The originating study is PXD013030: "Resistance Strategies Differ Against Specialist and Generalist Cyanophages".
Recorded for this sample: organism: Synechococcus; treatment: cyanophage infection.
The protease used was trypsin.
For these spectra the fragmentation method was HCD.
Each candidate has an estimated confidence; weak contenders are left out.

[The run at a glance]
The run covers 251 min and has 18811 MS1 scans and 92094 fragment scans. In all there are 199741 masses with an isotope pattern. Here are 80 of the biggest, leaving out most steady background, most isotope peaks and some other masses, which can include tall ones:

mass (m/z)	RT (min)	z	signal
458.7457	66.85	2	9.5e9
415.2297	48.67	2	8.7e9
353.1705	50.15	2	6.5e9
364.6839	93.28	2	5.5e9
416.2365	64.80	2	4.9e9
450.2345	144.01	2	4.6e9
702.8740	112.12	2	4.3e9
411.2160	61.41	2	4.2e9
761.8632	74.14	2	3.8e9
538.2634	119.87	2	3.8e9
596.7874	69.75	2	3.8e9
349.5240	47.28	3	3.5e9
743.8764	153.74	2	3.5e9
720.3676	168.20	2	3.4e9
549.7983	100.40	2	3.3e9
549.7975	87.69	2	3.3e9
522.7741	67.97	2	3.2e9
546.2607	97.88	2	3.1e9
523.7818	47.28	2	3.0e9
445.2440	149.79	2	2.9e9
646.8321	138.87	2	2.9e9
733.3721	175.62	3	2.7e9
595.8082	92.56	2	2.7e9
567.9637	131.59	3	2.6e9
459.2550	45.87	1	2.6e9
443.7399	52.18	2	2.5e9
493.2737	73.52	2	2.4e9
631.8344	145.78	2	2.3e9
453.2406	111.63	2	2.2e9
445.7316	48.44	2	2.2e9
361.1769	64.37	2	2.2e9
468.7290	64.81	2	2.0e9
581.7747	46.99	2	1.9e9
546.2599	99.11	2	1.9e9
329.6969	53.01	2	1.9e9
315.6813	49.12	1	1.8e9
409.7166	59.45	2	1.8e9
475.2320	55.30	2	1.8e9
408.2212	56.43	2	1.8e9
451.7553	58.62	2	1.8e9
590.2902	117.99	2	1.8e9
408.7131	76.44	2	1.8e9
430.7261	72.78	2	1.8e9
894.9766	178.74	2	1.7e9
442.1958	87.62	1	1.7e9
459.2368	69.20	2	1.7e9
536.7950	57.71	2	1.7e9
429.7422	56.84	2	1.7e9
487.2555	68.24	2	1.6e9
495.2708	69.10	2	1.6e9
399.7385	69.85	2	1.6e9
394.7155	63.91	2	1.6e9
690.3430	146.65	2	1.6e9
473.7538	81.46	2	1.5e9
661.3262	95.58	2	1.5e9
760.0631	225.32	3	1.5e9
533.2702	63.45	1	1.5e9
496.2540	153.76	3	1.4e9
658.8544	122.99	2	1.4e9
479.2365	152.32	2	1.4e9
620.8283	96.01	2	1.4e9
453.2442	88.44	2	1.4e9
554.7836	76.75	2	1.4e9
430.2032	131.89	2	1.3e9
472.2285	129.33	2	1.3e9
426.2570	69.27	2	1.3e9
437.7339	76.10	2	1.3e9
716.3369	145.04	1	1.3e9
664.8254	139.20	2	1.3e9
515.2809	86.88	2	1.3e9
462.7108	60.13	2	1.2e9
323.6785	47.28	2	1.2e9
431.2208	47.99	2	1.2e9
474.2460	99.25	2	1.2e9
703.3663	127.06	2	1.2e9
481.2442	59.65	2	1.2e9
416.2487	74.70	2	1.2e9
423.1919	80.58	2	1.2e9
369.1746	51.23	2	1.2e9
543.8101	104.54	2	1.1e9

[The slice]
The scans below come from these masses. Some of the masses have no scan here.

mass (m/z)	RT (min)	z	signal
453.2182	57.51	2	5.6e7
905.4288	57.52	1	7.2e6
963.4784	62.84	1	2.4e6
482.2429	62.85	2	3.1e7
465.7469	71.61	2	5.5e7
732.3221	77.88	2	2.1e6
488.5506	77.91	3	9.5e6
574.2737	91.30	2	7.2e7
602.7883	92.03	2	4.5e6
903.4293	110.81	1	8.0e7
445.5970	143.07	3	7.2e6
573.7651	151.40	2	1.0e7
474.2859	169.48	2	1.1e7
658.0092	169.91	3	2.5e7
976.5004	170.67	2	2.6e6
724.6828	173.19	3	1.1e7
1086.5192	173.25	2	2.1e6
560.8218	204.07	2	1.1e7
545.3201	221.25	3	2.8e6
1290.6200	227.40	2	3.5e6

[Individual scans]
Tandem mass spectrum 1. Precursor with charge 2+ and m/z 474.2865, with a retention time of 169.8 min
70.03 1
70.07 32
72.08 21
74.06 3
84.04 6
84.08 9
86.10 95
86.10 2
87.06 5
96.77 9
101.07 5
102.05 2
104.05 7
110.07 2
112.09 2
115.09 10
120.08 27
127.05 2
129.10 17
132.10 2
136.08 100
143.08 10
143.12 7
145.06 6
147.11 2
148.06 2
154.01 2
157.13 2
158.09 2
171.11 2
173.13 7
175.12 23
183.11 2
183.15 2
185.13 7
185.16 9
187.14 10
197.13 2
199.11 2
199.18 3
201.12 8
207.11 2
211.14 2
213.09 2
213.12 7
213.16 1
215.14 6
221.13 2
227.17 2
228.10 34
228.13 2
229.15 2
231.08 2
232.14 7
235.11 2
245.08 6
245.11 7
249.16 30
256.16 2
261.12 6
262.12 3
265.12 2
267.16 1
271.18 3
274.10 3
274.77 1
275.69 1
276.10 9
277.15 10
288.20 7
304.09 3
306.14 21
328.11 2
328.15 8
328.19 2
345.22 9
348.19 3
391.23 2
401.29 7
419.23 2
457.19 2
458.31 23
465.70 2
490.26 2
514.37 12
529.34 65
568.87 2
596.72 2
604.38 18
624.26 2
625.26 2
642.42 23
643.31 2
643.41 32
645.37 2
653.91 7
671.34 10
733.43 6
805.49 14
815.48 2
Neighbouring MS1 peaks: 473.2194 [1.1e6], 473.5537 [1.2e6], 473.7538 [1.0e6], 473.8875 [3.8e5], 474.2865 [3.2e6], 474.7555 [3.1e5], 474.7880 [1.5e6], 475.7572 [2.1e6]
Candidates: {"AAYLALLGR": "almost certain, 99%"}
Peak assignments:
mz,ion
86.10,L/I immonium
112.09,R-NH3 immonium
115.09,a2
136.08,Y immonium
143.08,b2
143.12,internal LG-CO
157.13,internal LA-CO
158.09,y1-NH3
171.11,internal LG
175.12,y1
185.13,internal LA
199.18,internal LL-CO
207.11,internal AY-CO
227.17,internal LL
232.14,y2
235.11,internal AY
249.16,internal YL-CO
277.15,internal YL
306.14,b3
345.22,y3
348.19,internal AYL
391.23,a4
419.23,b4
458.31,y4
490.26,b5
529.34,y5
642.42,y6
805.49,y7

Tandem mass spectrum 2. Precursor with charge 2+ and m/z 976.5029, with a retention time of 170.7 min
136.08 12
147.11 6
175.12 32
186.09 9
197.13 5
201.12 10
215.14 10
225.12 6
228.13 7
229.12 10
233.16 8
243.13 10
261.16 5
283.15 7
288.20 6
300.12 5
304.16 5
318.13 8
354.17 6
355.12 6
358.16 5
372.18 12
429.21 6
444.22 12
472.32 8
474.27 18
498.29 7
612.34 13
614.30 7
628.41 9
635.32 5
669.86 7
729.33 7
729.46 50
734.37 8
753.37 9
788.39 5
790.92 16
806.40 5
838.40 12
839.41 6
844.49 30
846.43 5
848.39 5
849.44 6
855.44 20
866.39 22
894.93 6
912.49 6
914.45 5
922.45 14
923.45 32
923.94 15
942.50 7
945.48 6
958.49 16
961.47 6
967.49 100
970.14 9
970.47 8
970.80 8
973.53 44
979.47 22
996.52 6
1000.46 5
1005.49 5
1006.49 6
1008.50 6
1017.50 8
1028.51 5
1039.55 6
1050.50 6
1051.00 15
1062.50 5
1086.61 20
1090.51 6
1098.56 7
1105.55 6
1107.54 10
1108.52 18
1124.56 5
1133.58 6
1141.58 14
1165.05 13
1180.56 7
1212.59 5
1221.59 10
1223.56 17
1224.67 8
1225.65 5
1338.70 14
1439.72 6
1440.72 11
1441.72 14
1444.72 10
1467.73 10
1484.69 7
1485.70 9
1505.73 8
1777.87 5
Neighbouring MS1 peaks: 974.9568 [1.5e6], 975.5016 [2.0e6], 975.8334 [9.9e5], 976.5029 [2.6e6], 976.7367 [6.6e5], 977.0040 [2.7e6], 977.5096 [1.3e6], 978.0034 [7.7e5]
Candidates: {"EIELEDHIEN(deam)TGVALIR": "almost certain, 99%"}
Peak assignments:
mz,ion
175.12,y1
215.14,a2
225.12,b2-H2O
228.13,internal GVA
243.13,b2
288.20,y2
354.17,b3-H2O
372.18,b3
472.32,y4
612.34,y11++
614.30,b5
628.41,y6
669.86,y12++
729.33,b6
729.46,y7
734.37,y13++
790.92,y14++
838.40,a7
844.49,y8
846.43,y15-H2O++
848.39,b7-H2O
855.44,y15++
866.39,b7
961.47,b8-H2O
967.49,parent-H2O++
973.53,y9
979.47,b8
1086.61,y10
1090.51,b9-H2O
1108.52,b9
1338.70,y12
1467.73,y13
1777.87,b16

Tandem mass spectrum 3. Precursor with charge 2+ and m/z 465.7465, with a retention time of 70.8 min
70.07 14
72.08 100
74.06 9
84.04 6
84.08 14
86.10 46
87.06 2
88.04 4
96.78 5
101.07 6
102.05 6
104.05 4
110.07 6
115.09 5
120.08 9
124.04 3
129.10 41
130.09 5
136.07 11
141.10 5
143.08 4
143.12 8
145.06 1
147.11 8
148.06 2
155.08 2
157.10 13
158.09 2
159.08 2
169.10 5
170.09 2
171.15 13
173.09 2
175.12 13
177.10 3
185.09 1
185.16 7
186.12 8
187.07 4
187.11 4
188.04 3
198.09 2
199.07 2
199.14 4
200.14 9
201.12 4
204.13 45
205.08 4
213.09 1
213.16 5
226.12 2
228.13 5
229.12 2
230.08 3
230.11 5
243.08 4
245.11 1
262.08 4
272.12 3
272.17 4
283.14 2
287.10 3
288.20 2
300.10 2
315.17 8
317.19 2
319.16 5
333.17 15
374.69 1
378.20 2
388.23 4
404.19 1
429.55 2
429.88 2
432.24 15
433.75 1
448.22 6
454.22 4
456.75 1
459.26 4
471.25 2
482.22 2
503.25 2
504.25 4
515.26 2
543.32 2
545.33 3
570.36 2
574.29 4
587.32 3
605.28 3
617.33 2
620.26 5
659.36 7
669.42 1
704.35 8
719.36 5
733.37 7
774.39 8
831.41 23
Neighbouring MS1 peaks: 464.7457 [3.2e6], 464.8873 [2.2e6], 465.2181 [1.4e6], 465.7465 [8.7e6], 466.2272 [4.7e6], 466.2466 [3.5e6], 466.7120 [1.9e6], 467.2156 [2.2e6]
Candidates: {"VGDNLVEK(cam)": "about even, 45%", "VGDNLVE(cam)K": "less likely, 30%"}
Peak assignments, assuming the first:
mz,ion
72.08,V immonium
84.04,E-H2O immonium
86.10,L/I immonium
87.06,N immonium
88.04,D immonium
102.05,E immonium
129.10,a2
157.10,b2
185.16,internal LV-CO
186.12,y1-H2O
187.11,y1-NH3
200.14,internal NL-CO
201.12,internal VE-CO
204.13,y1
213.16,internal LV
228.13,internal NL
229.12,internal VE
230.08,internal DN
272.12,b3
287.10,internal GDN
315.17,y2-H2O
333.17,y2
432.24,y3
456.75,parent-H2O++
545.33,y4
659.36,y5
774.39,y6
831.41,y7

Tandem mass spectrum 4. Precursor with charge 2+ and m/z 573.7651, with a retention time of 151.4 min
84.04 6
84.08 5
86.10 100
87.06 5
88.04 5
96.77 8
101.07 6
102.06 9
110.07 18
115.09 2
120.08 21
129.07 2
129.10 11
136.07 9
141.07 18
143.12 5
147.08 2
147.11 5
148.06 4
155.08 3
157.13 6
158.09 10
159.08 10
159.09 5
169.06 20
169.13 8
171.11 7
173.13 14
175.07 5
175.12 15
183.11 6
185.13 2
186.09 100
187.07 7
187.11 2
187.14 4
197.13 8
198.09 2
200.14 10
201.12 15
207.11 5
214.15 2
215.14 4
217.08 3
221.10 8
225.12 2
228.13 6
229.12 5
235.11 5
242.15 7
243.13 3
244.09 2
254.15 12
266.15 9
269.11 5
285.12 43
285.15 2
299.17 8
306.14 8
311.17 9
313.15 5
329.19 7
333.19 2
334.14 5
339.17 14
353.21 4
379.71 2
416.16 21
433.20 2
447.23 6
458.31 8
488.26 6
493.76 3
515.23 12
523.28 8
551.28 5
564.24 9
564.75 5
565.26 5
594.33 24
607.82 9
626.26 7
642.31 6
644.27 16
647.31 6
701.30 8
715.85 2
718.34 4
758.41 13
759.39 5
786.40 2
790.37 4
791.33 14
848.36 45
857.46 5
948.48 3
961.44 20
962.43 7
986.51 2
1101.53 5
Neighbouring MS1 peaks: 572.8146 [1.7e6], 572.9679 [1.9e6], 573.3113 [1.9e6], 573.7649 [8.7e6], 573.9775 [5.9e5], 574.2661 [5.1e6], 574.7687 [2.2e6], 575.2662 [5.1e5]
Candidates: {"ANIGFEVMHE": "almost certain, 99%"}
Peak assignments:
mz,ion
84.04,E-H2O immonium
86.10,L/I immonium
87.06,N immonium
102.06,E immonium
110.07,H immonium
120.08,F immonium
143.12,internal IG-CO
148.06,y1
158.09,a2
169.06,b2-NH3
171.11,internal IG
186.09,b2
200.14,internal NI-CO
201.12,internal EV-CO
228.13,internal NI
229.12,internal EV
269.11,internal MH
285.12,y2
299.17,b3
334.14,internal GFE
339.17,b4-NH3
416.16,y3
433.20,internal GFEV
515.23,y4
564.75,parent-H2O++
565.26,parent-H2O++ isotope
626.26,y5-H2O
644.27,y5
791.33,y6
848.36,y7
961.44,y8

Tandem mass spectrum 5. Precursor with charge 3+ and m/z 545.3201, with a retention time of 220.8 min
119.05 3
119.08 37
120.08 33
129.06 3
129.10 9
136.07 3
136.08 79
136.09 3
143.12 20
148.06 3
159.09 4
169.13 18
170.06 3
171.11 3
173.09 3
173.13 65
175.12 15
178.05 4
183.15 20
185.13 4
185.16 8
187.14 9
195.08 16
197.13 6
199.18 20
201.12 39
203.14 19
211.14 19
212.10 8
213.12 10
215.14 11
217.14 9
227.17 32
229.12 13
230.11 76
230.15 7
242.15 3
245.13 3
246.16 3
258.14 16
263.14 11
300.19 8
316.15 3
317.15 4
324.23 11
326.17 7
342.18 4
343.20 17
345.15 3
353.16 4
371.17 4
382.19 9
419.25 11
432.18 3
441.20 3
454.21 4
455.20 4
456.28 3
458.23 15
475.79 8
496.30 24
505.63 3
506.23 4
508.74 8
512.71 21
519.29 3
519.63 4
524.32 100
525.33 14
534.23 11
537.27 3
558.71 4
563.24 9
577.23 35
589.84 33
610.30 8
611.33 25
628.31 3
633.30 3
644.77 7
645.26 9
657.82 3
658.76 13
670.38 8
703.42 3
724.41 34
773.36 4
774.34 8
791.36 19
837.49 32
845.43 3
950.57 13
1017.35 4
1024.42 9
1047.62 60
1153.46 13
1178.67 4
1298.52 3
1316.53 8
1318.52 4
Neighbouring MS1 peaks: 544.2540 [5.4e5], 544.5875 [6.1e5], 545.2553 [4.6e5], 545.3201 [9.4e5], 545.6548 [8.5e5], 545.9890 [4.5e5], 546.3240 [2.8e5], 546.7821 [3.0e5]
Candidates: {"TQLLMPLLIDHLAR": "almost certain, 99%"}
Peak assignments:
mz,ion
175.12,y1
212.10,b2-H2O
230.11,b2
246.16,y2
324.23,internal PLL
326.17,b3-NH3
342.18,internal LMP
343.20,b3
419.25,y7++
456.28,b4
475.79,y8++
496.30,y4
524.32,y9++
589.84,y10++
611.33,y5
724.41,y6
837.49,y7
950.57,y8
1047.62,y9
1178.67,y10

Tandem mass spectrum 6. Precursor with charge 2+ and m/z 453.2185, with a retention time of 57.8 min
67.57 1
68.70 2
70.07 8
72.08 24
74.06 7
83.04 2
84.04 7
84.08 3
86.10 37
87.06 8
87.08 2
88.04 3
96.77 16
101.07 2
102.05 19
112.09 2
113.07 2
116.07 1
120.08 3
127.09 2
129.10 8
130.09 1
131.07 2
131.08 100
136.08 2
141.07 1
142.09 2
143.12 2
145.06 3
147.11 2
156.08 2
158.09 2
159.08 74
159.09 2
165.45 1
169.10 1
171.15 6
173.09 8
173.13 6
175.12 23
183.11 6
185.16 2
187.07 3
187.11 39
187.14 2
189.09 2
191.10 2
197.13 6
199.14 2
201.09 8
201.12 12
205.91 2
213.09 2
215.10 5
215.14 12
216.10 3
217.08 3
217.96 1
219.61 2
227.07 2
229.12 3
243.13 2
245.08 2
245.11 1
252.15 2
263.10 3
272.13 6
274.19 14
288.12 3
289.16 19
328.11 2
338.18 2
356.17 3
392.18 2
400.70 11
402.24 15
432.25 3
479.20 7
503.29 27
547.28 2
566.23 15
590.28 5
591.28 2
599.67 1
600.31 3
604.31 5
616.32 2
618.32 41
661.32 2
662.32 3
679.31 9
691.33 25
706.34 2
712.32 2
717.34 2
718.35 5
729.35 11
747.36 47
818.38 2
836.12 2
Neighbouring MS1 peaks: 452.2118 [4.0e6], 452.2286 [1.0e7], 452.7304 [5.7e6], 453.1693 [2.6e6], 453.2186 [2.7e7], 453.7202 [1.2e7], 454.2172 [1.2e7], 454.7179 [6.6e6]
Candidates: {"SAEN(deam)TLNR": "almost certain, 99%"}
Peak assignments:
mz,ion
74.06,T immonium
84.04,E-H2O immonium
86.10,L/I immonium
87.06,N immonium
102.05,E immonium
112.09,R-NH3 immonium
131.08,a2
141.07,b2-H2O
158.09,y1-NH3
159.08,b2
173.09,internal AE-CO
175.12,y1
187.14,internal TL-CO
189.09,internal N(deam)T-CO
197.13,internal TL-H2O
201.09,internal AE
215.14,internal TL
217.08,internal N(deam)T
227.07,internal EN(deam)-H2O
245.08,internal EN(deam)
252.15,y4++
272.13,y2-NH3
288.12,b3
289.16,y2
400.70,y7-H2O++
402.24,y3
503.29,y4
600.31,y5-H2O
618.32,y5
729.35,y6-H2O
747.36,y6

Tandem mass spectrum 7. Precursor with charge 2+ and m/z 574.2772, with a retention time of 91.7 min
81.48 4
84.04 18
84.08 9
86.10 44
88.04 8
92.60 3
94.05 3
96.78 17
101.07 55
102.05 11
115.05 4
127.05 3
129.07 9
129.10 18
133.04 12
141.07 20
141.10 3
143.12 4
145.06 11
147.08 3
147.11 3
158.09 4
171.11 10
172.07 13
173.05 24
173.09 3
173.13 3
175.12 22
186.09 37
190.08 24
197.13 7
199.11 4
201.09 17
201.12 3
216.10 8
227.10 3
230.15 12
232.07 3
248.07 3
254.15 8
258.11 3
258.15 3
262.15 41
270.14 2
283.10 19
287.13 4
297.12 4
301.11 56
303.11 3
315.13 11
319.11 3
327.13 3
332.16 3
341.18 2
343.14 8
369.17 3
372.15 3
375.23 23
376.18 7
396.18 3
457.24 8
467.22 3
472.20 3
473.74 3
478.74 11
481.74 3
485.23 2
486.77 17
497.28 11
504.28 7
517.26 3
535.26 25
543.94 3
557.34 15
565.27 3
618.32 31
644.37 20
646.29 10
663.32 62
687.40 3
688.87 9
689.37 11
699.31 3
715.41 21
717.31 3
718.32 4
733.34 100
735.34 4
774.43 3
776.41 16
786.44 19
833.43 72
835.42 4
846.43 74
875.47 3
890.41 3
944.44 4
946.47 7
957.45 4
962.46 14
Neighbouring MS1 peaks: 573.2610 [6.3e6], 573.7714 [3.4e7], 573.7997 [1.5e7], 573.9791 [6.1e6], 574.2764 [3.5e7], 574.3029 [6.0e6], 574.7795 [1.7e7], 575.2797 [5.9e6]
Candidates: {"GGAEGIQC(cam)LSR": "almost certain, 99%"}
Peak assignments:
mz,ion
84.04,E-H2O immonium
86.10,L/I immonium
101.07,Q immonium
102.05,E immonium
115.05,b2
133.04,C(cam) immonium
158.09,a3
175.12,y1
186.09,b3
258.11,internal GAE
262.15,y2
287.13,a4
297.12,b4-H2O
315.13,b4
332.16,y5++
372.15,b5
375.23,y3
457.24,a6
467.22,b6-H2O
481.74,y8++
485.23,b6
517.26,y9++
535.26,y4
565.27,parent-H2O++
646.29,y5-NH3
663.32,y5
776.41,y6
833.43,y7
944.44,y8-H2O
962.46,y8

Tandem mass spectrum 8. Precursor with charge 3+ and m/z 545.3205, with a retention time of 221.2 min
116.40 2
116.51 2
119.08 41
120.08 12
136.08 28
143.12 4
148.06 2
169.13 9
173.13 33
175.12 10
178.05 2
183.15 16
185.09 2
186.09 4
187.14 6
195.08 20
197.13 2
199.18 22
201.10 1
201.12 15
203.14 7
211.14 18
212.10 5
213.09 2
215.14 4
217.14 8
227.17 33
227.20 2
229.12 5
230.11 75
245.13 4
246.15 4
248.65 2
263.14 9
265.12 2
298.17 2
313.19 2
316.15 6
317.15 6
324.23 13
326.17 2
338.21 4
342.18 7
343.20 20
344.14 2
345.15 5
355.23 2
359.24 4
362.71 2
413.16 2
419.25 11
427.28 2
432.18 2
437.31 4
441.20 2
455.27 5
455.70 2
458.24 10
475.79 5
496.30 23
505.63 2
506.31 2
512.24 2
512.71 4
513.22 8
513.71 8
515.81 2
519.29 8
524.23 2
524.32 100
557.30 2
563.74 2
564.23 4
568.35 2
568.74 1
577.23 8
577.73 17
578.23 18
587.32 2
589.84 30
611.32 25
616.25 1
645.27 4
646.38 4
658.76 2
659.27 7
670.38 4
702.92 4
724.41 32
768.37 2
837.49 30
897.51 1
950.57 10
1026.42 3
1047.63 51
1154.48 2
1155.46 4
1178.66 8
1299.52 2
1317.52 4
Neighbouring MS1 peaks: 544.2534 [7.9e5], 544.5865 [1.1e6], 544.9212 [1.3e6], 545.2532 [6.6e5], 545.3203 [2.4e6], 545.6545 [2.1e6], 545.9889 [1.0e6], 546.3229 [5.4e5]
Same precursor as scan 5 and at about the same time. Recurring here: that scan's y7, y7++, y8, y8++, y9, y9++, y10 and y10++.
Candidates: {"TQLLMPLLIDHLAR": "almost certain, 99%"}
Peak assignments:
mz,ion
175.12,y1
183.15,internal PL-CO
199.18,internal LL-CO
201.12,internal ID-CO
211.14,internal PL
212.10,b2-H2O
213.09,b2-NH3
217.14,internal LM-CO
227.17,internal LL
229.12,internal ID
230.11,b2
245.13,internal LM
246.15,y2
248.65,y4++
324.23,internal PLL
326.17,b3-NH3
342.18,internal LMP
343.20,b3
355.23,internal QLL
359.24,y3
362.71,y6++
419.25,y7++
437.31,internal PLLI
455.27,internal LLMP
475.79,y8++
496.30,y4
524.32,y9++
587.32,b5
589.84,y10++
611.32,y5
646.38,y11++
702.92,y12++
724.41,y6
837.49,y7
950.57,y8
1047.63,y9
1178.66,y10

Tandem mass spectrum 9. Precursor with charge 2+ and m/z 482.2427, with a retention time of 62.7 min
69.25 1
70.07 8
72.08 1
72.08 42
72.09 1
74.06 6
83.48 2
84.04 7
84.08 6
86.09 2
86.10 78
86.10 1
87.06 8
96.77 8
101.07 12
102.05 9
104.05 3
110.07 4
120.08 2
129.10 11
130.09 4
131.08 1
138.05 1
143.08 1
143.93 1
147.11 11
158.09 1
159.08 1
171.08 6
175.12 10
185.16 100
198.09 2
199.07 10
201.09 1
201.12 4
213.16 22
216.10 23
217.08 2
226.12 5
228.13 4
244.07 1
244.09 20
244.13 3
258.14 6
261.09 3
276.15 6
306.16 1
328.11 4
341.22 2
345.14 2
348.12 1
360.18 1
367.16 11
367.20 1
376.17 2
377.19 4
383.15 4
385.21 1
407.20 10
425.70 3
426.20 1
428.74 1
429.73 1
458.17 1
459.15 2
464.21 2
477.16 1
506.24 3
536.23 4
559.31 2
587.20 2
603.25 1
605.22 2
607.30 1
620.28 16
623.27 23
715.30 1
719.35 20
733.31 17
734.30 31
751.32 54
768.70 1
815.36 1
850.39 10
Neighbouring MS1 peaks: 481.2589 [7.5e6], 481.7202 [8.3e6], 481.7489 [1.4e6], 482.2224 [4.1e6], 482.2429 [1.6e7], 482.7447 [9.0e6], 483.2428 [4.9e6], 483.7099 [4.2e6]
Candidates: {"LVQSEMEK": "almost certain, 99%"}
Peak assignments:
mz,ion
72.08,V immonium
84.04,E-H2O immonium
84.08,K-NH3 immonium
86.10,L/I immonium
101.07,Q immonium
102.05,E immonium
104.05,M immonium
129.10,y1-H2O
130.09,y1-NH3
147.11,y1
185.16,a2
198.09,internal QS-H2O
199.07,internal SE-H2O
213.16,b2
216.10,internal QS
217.08,internal SE
228.13,internal VQ
258.14,y2-H2O
261.09,internal EM
276.15,y2
341.22,b3
345.14,internal QSE
348.12,internal SEM
367.16,y6-H2O++
376.17,y6++
407.20,y3
425.70,y7++
477.16,internal SEME
536.23,y4
623.27,y5
733.31,y6-H2O
734.30,y6-NH3
751.32,y6
850.39,y7

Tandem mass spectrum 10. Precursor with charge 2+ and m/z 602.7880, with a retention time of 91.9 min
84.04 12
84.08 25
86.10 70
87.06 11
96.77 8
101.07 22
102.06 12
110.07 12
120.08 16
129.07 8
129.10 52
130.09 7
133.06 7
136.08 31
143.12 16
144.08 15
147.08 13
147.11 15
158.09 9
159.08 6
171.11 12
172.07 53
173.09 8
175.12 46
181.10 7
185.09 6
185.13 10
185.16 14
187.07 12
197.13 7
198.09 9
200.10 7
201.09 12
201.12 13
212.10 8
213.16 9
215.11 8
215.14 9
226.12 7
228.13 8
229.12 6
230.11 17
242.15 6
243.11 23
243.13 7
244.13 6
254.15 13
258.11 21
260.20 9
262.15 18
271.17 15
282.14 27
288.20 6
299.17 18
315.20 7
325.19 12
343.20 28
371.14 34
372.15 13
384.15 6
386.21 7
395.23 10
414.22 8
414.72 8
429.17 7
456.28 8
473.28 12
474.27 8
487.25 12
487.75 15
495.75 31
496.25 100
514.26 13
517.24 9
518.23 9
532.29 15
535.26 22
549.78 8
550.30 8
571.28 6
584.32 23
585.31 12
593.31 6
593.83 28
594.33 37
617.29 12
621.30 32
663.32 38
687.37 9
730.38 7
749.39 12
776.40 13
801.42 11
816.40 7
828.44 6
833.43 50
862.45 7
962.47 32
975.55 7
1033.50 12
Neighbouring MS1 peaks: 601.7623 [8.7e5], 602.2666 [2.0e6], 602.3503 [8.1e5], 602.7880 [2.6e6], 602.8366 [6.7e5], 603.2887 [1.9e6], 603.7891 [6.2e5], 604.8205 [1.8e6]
Relative to scan 7, this peptide measures about 57.02 Da heavier. Shared peaks include that scan's y1, y2, y4, y5, y6, y7 and y8. Moved by the same mass: scan 7's b2 to 172.07, b3 to 243.11, b4 to 372.15, b5 to 429.17.
Candidates: {"(cam)-GGAEGIQC(cam)LSR": "more likely than not, 75%"}
Peak assignments:
mz,ion
84.04,E-H2O immonium
86.10,L/I immonium
87.06,a1
101.07,Q immonium
102.06,E immonium
144.08,a2
158.09,y1-NH3
172.07,b2
175.12,y1
215.11,a3
243.11,b3
258.11,internal GAE
262.15,y2
299.17,internal GIQ
372.15,b4
429.17,b5
518.23,y4-NH3
535.26,y4
663.32,y5
776.40,y6
816.40,y7-NH3
833.43,y7
962.47,y8
1033.50,y9

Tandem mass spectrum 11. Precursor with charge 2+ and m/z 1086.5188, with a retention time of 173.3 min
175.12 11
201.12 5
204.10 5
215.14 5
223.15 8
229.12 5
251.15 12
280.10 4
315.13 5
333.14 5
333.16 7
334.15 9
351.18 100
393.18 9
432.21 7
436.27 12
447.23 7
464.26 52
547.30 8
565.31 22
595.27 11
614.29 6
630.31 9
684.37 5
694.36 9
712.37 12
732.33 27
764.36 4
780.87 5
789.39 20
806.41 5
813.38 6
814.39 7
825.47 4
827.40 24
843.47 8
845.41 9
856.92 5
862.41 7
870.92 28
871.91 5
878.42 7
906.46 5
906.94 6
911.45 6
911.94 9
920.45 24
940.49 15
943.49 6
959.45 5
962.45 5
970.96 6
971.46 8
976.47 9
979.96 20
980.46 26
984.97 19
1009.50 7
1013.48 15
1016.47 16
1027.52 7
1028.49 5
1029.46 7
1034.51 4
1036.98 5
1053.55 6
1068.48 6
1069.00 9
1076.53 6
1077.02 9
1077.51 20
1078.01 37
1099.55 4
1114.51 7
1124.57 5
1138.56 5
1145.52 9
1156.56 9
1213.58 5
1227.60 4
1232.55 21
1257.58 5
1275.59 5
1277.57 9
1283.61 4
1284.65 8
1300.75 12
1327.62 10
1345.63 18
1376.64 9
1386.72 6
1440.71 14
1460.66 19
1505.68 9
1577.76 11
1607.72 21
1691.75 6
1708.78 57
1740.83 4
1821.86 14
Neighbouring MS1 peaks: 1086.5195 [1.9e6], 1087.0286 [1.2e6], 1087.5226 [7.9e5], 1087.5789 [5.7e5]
Candidates: {"VNHITFDLSEGNLHYVEGQ": "almost certain, 99%"}
Peak assignments:
mz,ion
201.12,internal LS
204.10,y2
215.14,internal IT
223.15,internal HI-CO
229.12,internal DL
251.15,internal HI
315.13,y3-H2O
333.14,y3
333.16,b3-H2O
334.15,b3-NH3
351.18,b3
432.21,y4
436.27,a4
447.23,b4-NH3
464.26,b4
547.30,b5-H2O
565.31,b5
595.27,y5
694.36,b6-H2O
712.37,b6
732.33,y6
780.87,b14-NH3++
789.39,b14++
827.40,b7
845.41,y7
862.41,b15-NH3++
870.92,b15++
911.94,b16-NH3++
920.45,b16++
940.49,b8
959.45,y8
970.96,y17-H2O++
971.46,y17-H2O++ isotope
976.47,b17-NH3++
979.96,y17++
980.46,y17++ isotope
984.97,b17++
1009.50,b9-H2O
1013.48,b18++
1016.47,y9
1027.52,b9
1036.98,y18++
1077.51,parent-H2O++
1078.01,parent-NH3++
1138.56,b10-H2O
1145.52,y10
1156.56,b10
1213.58,b11
1232.55,y11
1327.62,b12
1345.63,y12
1440.71,b13
1460.66,y13
1577.76,b14
1607.72,y14
1691.75,y15-NH3
1708.78,y15
1740.83,b15
1821.86,y16

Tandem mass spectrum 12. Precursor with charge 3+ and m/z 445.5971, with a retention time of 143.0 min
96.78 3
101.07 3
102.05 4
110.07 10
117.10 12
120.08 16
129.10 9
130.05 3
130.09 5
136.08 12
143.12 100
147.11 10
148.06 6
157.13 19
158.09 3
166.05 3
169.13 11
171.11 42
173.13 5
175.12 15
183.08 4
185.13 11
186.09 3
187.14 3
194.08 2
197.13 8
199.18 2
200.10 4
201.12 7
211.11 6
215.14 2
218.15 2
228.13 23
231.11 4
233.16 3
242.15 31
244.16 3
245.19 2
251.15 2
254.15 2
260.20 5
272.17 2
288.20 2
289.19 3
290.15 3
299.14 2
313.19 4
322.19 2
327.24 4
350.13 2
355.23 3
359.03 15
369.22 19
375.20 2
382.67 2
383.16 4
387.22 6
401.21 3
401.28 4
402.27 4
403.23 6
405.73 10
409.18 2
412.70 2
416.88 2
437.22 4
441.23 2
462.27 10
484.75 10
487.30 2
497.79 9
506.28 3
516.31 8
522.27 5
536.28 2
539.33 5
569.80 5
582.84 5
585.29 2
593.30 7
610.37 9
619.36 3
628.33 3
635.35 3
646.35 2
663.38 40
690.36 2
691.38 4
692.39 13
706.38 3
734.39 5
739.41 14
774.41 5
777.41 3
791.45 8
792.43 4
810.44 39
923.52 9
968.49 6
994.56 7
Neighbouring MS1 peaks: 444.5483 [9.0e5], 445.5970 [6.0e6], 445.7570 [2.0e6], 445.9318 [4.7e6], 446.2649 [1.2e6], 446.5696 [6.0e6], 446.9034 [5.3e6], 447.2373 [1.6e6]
Candidates: {"AVGLAIAEAHLAAK": "almost certain, 99%"}
Peak assignments:
mz,ion
102.05,E immonium
110.07,H immonium
129.10,y1-H2O
130.09,y1-NH3
143.12,a2
147.11,y1
157.13,internal LA-CO
171.11,b2
185.13,internal LA
201.12,y2-NH3
218.15,y2
228.13,b3
242.15,internal GLA
251.15,internal HL
289.19,y3
322.19,internal AHL
355.23,internal GLAI
402.27,y4
405.73,y8++
409.18,internal AEAH
462.27,y9++
497.79,y10++
539.33,y5
582.84,y12++
610.37,y6
739.41,y7
792.43,y8-H2O
810.44,y8
923.52,y9
994.56,y10

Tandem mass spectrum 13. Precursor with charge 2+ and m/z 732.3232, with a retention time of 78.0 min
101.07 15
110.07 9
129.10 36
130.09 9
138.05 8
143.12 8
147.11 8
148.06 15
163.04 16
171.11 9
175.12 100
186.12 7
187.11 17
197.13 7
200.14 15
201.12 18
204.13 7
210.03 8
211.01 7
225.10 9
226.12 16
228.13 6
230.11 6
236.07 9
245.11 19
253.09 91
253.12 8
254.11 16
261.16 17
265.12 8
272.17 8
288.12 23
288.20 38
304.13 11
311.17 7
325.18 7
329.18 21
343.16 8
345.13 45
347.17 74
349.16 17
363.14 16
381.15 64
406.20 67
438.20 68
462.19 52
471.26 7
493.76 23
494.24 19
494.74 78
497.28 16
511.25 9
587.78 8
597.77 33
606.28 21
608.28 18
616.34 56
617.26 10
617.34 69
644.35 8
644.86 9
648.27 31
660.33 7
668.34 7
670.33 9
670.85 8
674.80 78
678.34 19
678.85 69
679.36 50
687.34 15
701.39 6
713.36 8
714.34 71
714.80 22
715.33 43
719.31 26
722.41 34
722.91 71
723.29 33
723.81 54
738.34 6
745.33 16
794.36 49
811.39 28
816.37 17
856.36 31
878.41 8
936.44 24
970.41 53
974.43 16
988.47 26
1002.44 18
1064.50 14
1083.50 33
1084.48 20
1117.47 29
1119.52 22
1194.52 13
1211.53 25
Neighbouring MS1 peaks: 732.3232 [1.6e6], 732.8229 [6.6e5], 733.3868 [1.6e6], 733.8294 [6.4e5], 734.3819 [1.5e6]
Candidates: {"DHQLNHAWN(deam)GDR": "almost certain, 99%"}
Peak assignments:
mz,ion
101.07,Q immonium
110.07,H immonium
175.12,y1
225.10,a2
253.09,b2
347.17,y3
363.14,b3-H2O
381.15,b3
462.19,y4
494.24,b4
597.77,y10-NH3++
606.28,y10++
608.28,b5
648.27,y5
674.80,y11++
719.31,y6
723.81,parent-NH3++
745.33,b6
816.37,b7
856.36,y7
970.41,y8
1002.44,b8
1083.50,y9
1117.47,b9
1194.52,y10-NH3
1211.53,y10

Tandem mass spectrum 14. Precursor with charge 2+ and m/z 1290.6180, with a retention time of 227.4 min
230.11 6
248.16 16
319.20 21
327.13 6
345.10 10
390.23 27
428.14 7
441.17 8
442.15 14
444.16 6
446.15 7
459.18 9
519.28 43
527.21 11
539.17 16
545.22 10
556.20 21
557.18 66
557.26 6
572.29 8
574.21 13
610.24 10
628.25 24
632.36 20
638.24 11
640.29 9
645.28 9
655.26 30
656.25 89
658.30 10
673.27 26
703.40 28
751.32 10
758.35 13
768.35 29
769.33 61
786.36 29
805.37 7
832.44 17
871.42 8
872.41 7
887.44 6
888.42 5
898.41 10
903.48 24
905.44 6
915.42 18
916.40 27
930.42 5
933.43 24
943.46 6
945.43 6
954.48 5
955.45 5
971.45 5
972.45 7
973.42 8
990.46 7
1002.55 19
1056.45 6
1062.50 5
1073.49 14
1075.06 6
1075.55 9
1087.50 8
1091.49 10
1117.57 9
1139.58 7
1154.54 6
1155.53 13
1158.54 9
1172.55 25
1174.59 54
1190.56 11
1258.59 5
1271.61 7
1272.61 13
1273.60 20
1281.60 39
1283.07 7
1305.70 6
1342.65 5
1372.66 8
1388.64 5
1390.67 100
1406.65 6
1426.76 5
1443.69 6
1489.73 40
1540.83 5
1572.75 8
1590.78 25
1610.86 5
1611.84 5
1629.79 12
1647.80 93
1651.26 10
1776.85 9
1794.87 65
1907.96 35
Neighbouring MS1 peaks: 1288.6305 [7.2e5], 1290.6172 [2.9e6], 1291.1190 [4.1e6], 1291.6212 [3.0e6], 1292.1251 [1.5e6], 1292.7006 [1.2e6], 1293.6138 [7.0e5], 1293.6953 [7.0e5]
Candidates: {"QTGGDDVLFGTVTN(deam)GDVAEAIEAATK": "almost certain, 99%"}
Peak assignments:
mz,ion
230.11,b2
248.16,y2
319.20,y3
327.13,b4-NH3
345.10,internal GGDD
390.23,y4
441.17,b5-H2O
442.15,b5-NH3
459.18,b5
519.28,y5
556.20,b6-H2O
557.18,b6-NH3
574.21,b6
632.36,y6
645.28,a7
655.26,b7-H2O
656.25,b7-NH3
673.27,b7
703.40,y7
768.35,b8-H2O
769.33,b8-NH3
786.36,b8
832.44,y8
903.48,y9
915.42,b9-H2O
916.40,b9-NH3
933.43,b9
954.48,y19++
972.45,b10-H2O
973.42,b10-NH3
1002.55,y10
1073.49,b11-H2O
1091.49,b11
1117.57,y11
1172.55,b12-H2O
1174.59,y12
1190.56,b12
1271.61,y13-H2O
1273.60,b13-H2O
1281.60,parent-H2O++
1372.66,y14-H2O
1388.64,b14-H2O
1390.67,y14
1406.65,b14
1489.73,y15
1590.78,y16
1629.79,y17-H2O
1647.80,y17
1776.85,y18-H2O
1794.87,y18
1907.96,y19

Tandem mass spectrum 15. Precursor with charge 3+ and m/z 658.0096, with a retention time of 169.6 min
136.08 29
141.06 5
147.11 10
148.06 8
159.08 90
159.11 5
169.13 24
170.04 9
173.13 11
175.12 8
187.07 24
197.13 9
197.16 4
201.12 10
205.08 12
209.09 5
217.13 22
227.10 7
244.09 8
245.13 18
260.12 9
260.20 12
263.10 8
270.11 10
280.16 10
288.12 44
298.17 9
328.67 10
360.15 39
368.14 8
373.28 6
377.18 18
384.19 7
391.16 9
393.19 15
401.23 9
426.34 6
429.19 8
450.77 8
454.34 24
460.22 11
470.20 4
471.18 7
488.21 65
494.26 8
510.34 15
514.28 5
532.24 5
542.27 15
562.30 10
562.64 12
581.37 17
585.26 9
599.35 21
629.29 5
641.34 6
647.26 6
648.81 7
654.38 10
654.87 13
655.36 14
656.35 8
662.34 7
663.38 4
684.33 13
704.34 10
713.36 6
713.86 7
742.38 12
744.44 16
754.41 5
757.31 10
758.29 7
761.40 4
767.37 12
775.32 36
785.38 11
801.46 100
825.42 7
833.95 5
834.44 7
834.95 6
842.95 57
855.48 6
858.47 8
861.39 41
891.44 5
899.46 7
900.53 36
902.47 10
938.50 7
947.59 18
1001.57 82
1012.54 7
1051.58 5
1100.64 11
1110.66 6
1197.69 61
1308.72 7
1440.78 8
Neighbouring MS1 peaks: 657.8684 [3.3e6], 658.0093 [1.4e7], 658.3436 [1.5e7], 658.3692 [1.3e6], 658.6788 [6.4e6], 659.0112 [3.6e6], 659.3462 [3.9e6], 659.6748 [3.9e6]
Candidates: {"SGE(me)PFDQPVTVGYAHILK": "less likely, 30%"}
Peak assignments:
mz,ion
136.08,Y immonium
147.11,y1
169.13,internal PV-CO
173.13,internal VT-CO
197.13,internal PV
201.12,internal VT
217.13,internal PF-CO
244.09,internal DQ
245.13,internal PF
260.12,a3
260.20,y2
263.10,internal FD
270.11,b3-H2O
280.16,internal PVT-H2O
288.12,b3
298.17,internal PVT
360.15,internal PFD
373.28,y3
391.16,internal FDQ
401.23,y7++
429.19,internal GYAH
450.77,y8++
488.21,internal PFDQ
510.34,y4
532.24,b5
562.30,y15+++
562.64,y15+++ isotope
581.37,y5
585.26,internal PFDQP
599.35,y11++
647.26,b6
654.38,y12-H2O++
654.87,y12-NH3++
663.38,y12++
684.33,internal PFDQPV
744.44,y6
757.31,b7-H2O
758.29,b7-NH3
775.32,b7
801.46,y7
833.95,y15-H2O++
834.44,y15-NH3++
842.95,y15++
900.53,y8
1001.57,y9
1100.64,y10
1197.69,y11
1308.72,y12-NH3
1440.78,y13

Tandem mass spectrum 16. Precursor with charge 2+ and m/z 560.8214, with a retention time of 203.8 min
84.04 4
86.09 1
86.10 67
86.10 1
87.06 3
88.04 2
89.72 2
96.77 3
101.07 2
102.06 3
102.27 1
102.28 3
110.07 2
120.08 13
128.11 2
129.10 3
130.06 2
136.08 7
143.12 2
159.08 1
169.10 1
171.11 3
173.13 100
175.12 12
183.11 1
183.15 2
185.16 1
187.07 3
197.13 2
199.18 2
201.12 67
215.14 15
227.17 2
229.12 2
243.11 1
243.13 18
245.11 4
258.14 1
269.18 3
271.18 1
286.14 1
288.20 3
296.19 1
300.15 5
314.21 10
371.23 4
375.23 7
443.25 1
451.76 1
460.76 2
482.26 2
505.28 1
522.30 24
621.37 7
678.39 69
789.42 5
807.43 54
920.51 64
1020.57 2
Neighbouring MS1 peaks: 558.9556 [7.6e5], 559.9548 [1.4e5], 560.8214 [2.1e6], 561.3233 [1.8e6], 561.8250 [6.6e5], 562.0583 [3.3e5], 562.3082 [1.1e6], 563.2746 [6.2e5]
Candidates: {"SILEGVFSLR": "almost certain, 99%"}
Peak assignments:
mz,ion
84.04,E-H2O immonium
86.10,L/I immonium
102.06,E immonium
120.08,F immonium
159.08,internal EG-CO
173.13,a2
175.12,y1
183.11,b2-H2O
187.07,internal EG
199.18,internal IL-CO
201.12,b2
215.14,internal LE-CO
227.17,internal IL
243.13,internal LE
271.18,y2-NH3
286.14,internal EGV
288.20,y2
296.19,b3-H2O
300.15,internal LEG
314.21,b3
375.23,y3
443.25,b4
451.76,y8-H2O++
460.76,y8++
482.26,b5-H2O
505.28,y4-NH3
522.30,y4
621.37,y5
678.39,y6
789.42,y7-H2O
807.43,y7
920.51,y8

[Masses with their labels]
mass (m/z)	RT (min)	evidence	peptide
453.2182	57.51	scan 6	SAEN(deam)TLNR
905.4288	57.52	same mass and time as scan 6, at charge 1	SAEN(deam)TLNR
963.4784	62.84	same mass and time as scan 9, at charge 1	LVQSEMEK
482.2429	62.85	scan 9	LVQSEMEK
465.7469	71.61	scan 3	VGDNLVEK(cam) (only a guess)
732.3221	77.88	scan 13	DHQLNHAWN(deam)GDR
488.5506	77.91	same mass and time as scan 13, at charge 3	DHQLNHAWN(deam)GDR
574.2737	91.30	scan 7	GGAEGIQC(cam)LSR
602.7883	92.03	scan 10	(cam)-GGAEGIQC(cam)LSR (uncertain)
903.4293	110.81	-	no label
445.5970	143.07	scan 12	AVGLAIAEAHLAAK
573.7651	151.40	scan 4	ANIGFEVMHE
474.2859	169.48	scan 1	AAYLALLGR
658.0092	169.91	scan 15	SGE(me)PFDQPVTVGYAHILK (only a guess)
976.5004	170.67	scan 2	EIELEDHIEN(deam)TGVALIR
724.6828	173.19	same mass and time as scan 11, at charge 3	VNHITFDLSEGNLHYVEGQ
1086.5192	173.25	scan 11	VNHITFDLSEGNLHYVEGQ
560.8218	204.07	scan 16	SILEGVFSLR
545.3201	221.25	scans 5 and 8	TQLLMPLLIDHLAR
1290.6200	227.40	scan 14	QTGGDDVLFGTVTN(deam)GDVAEAIEAATK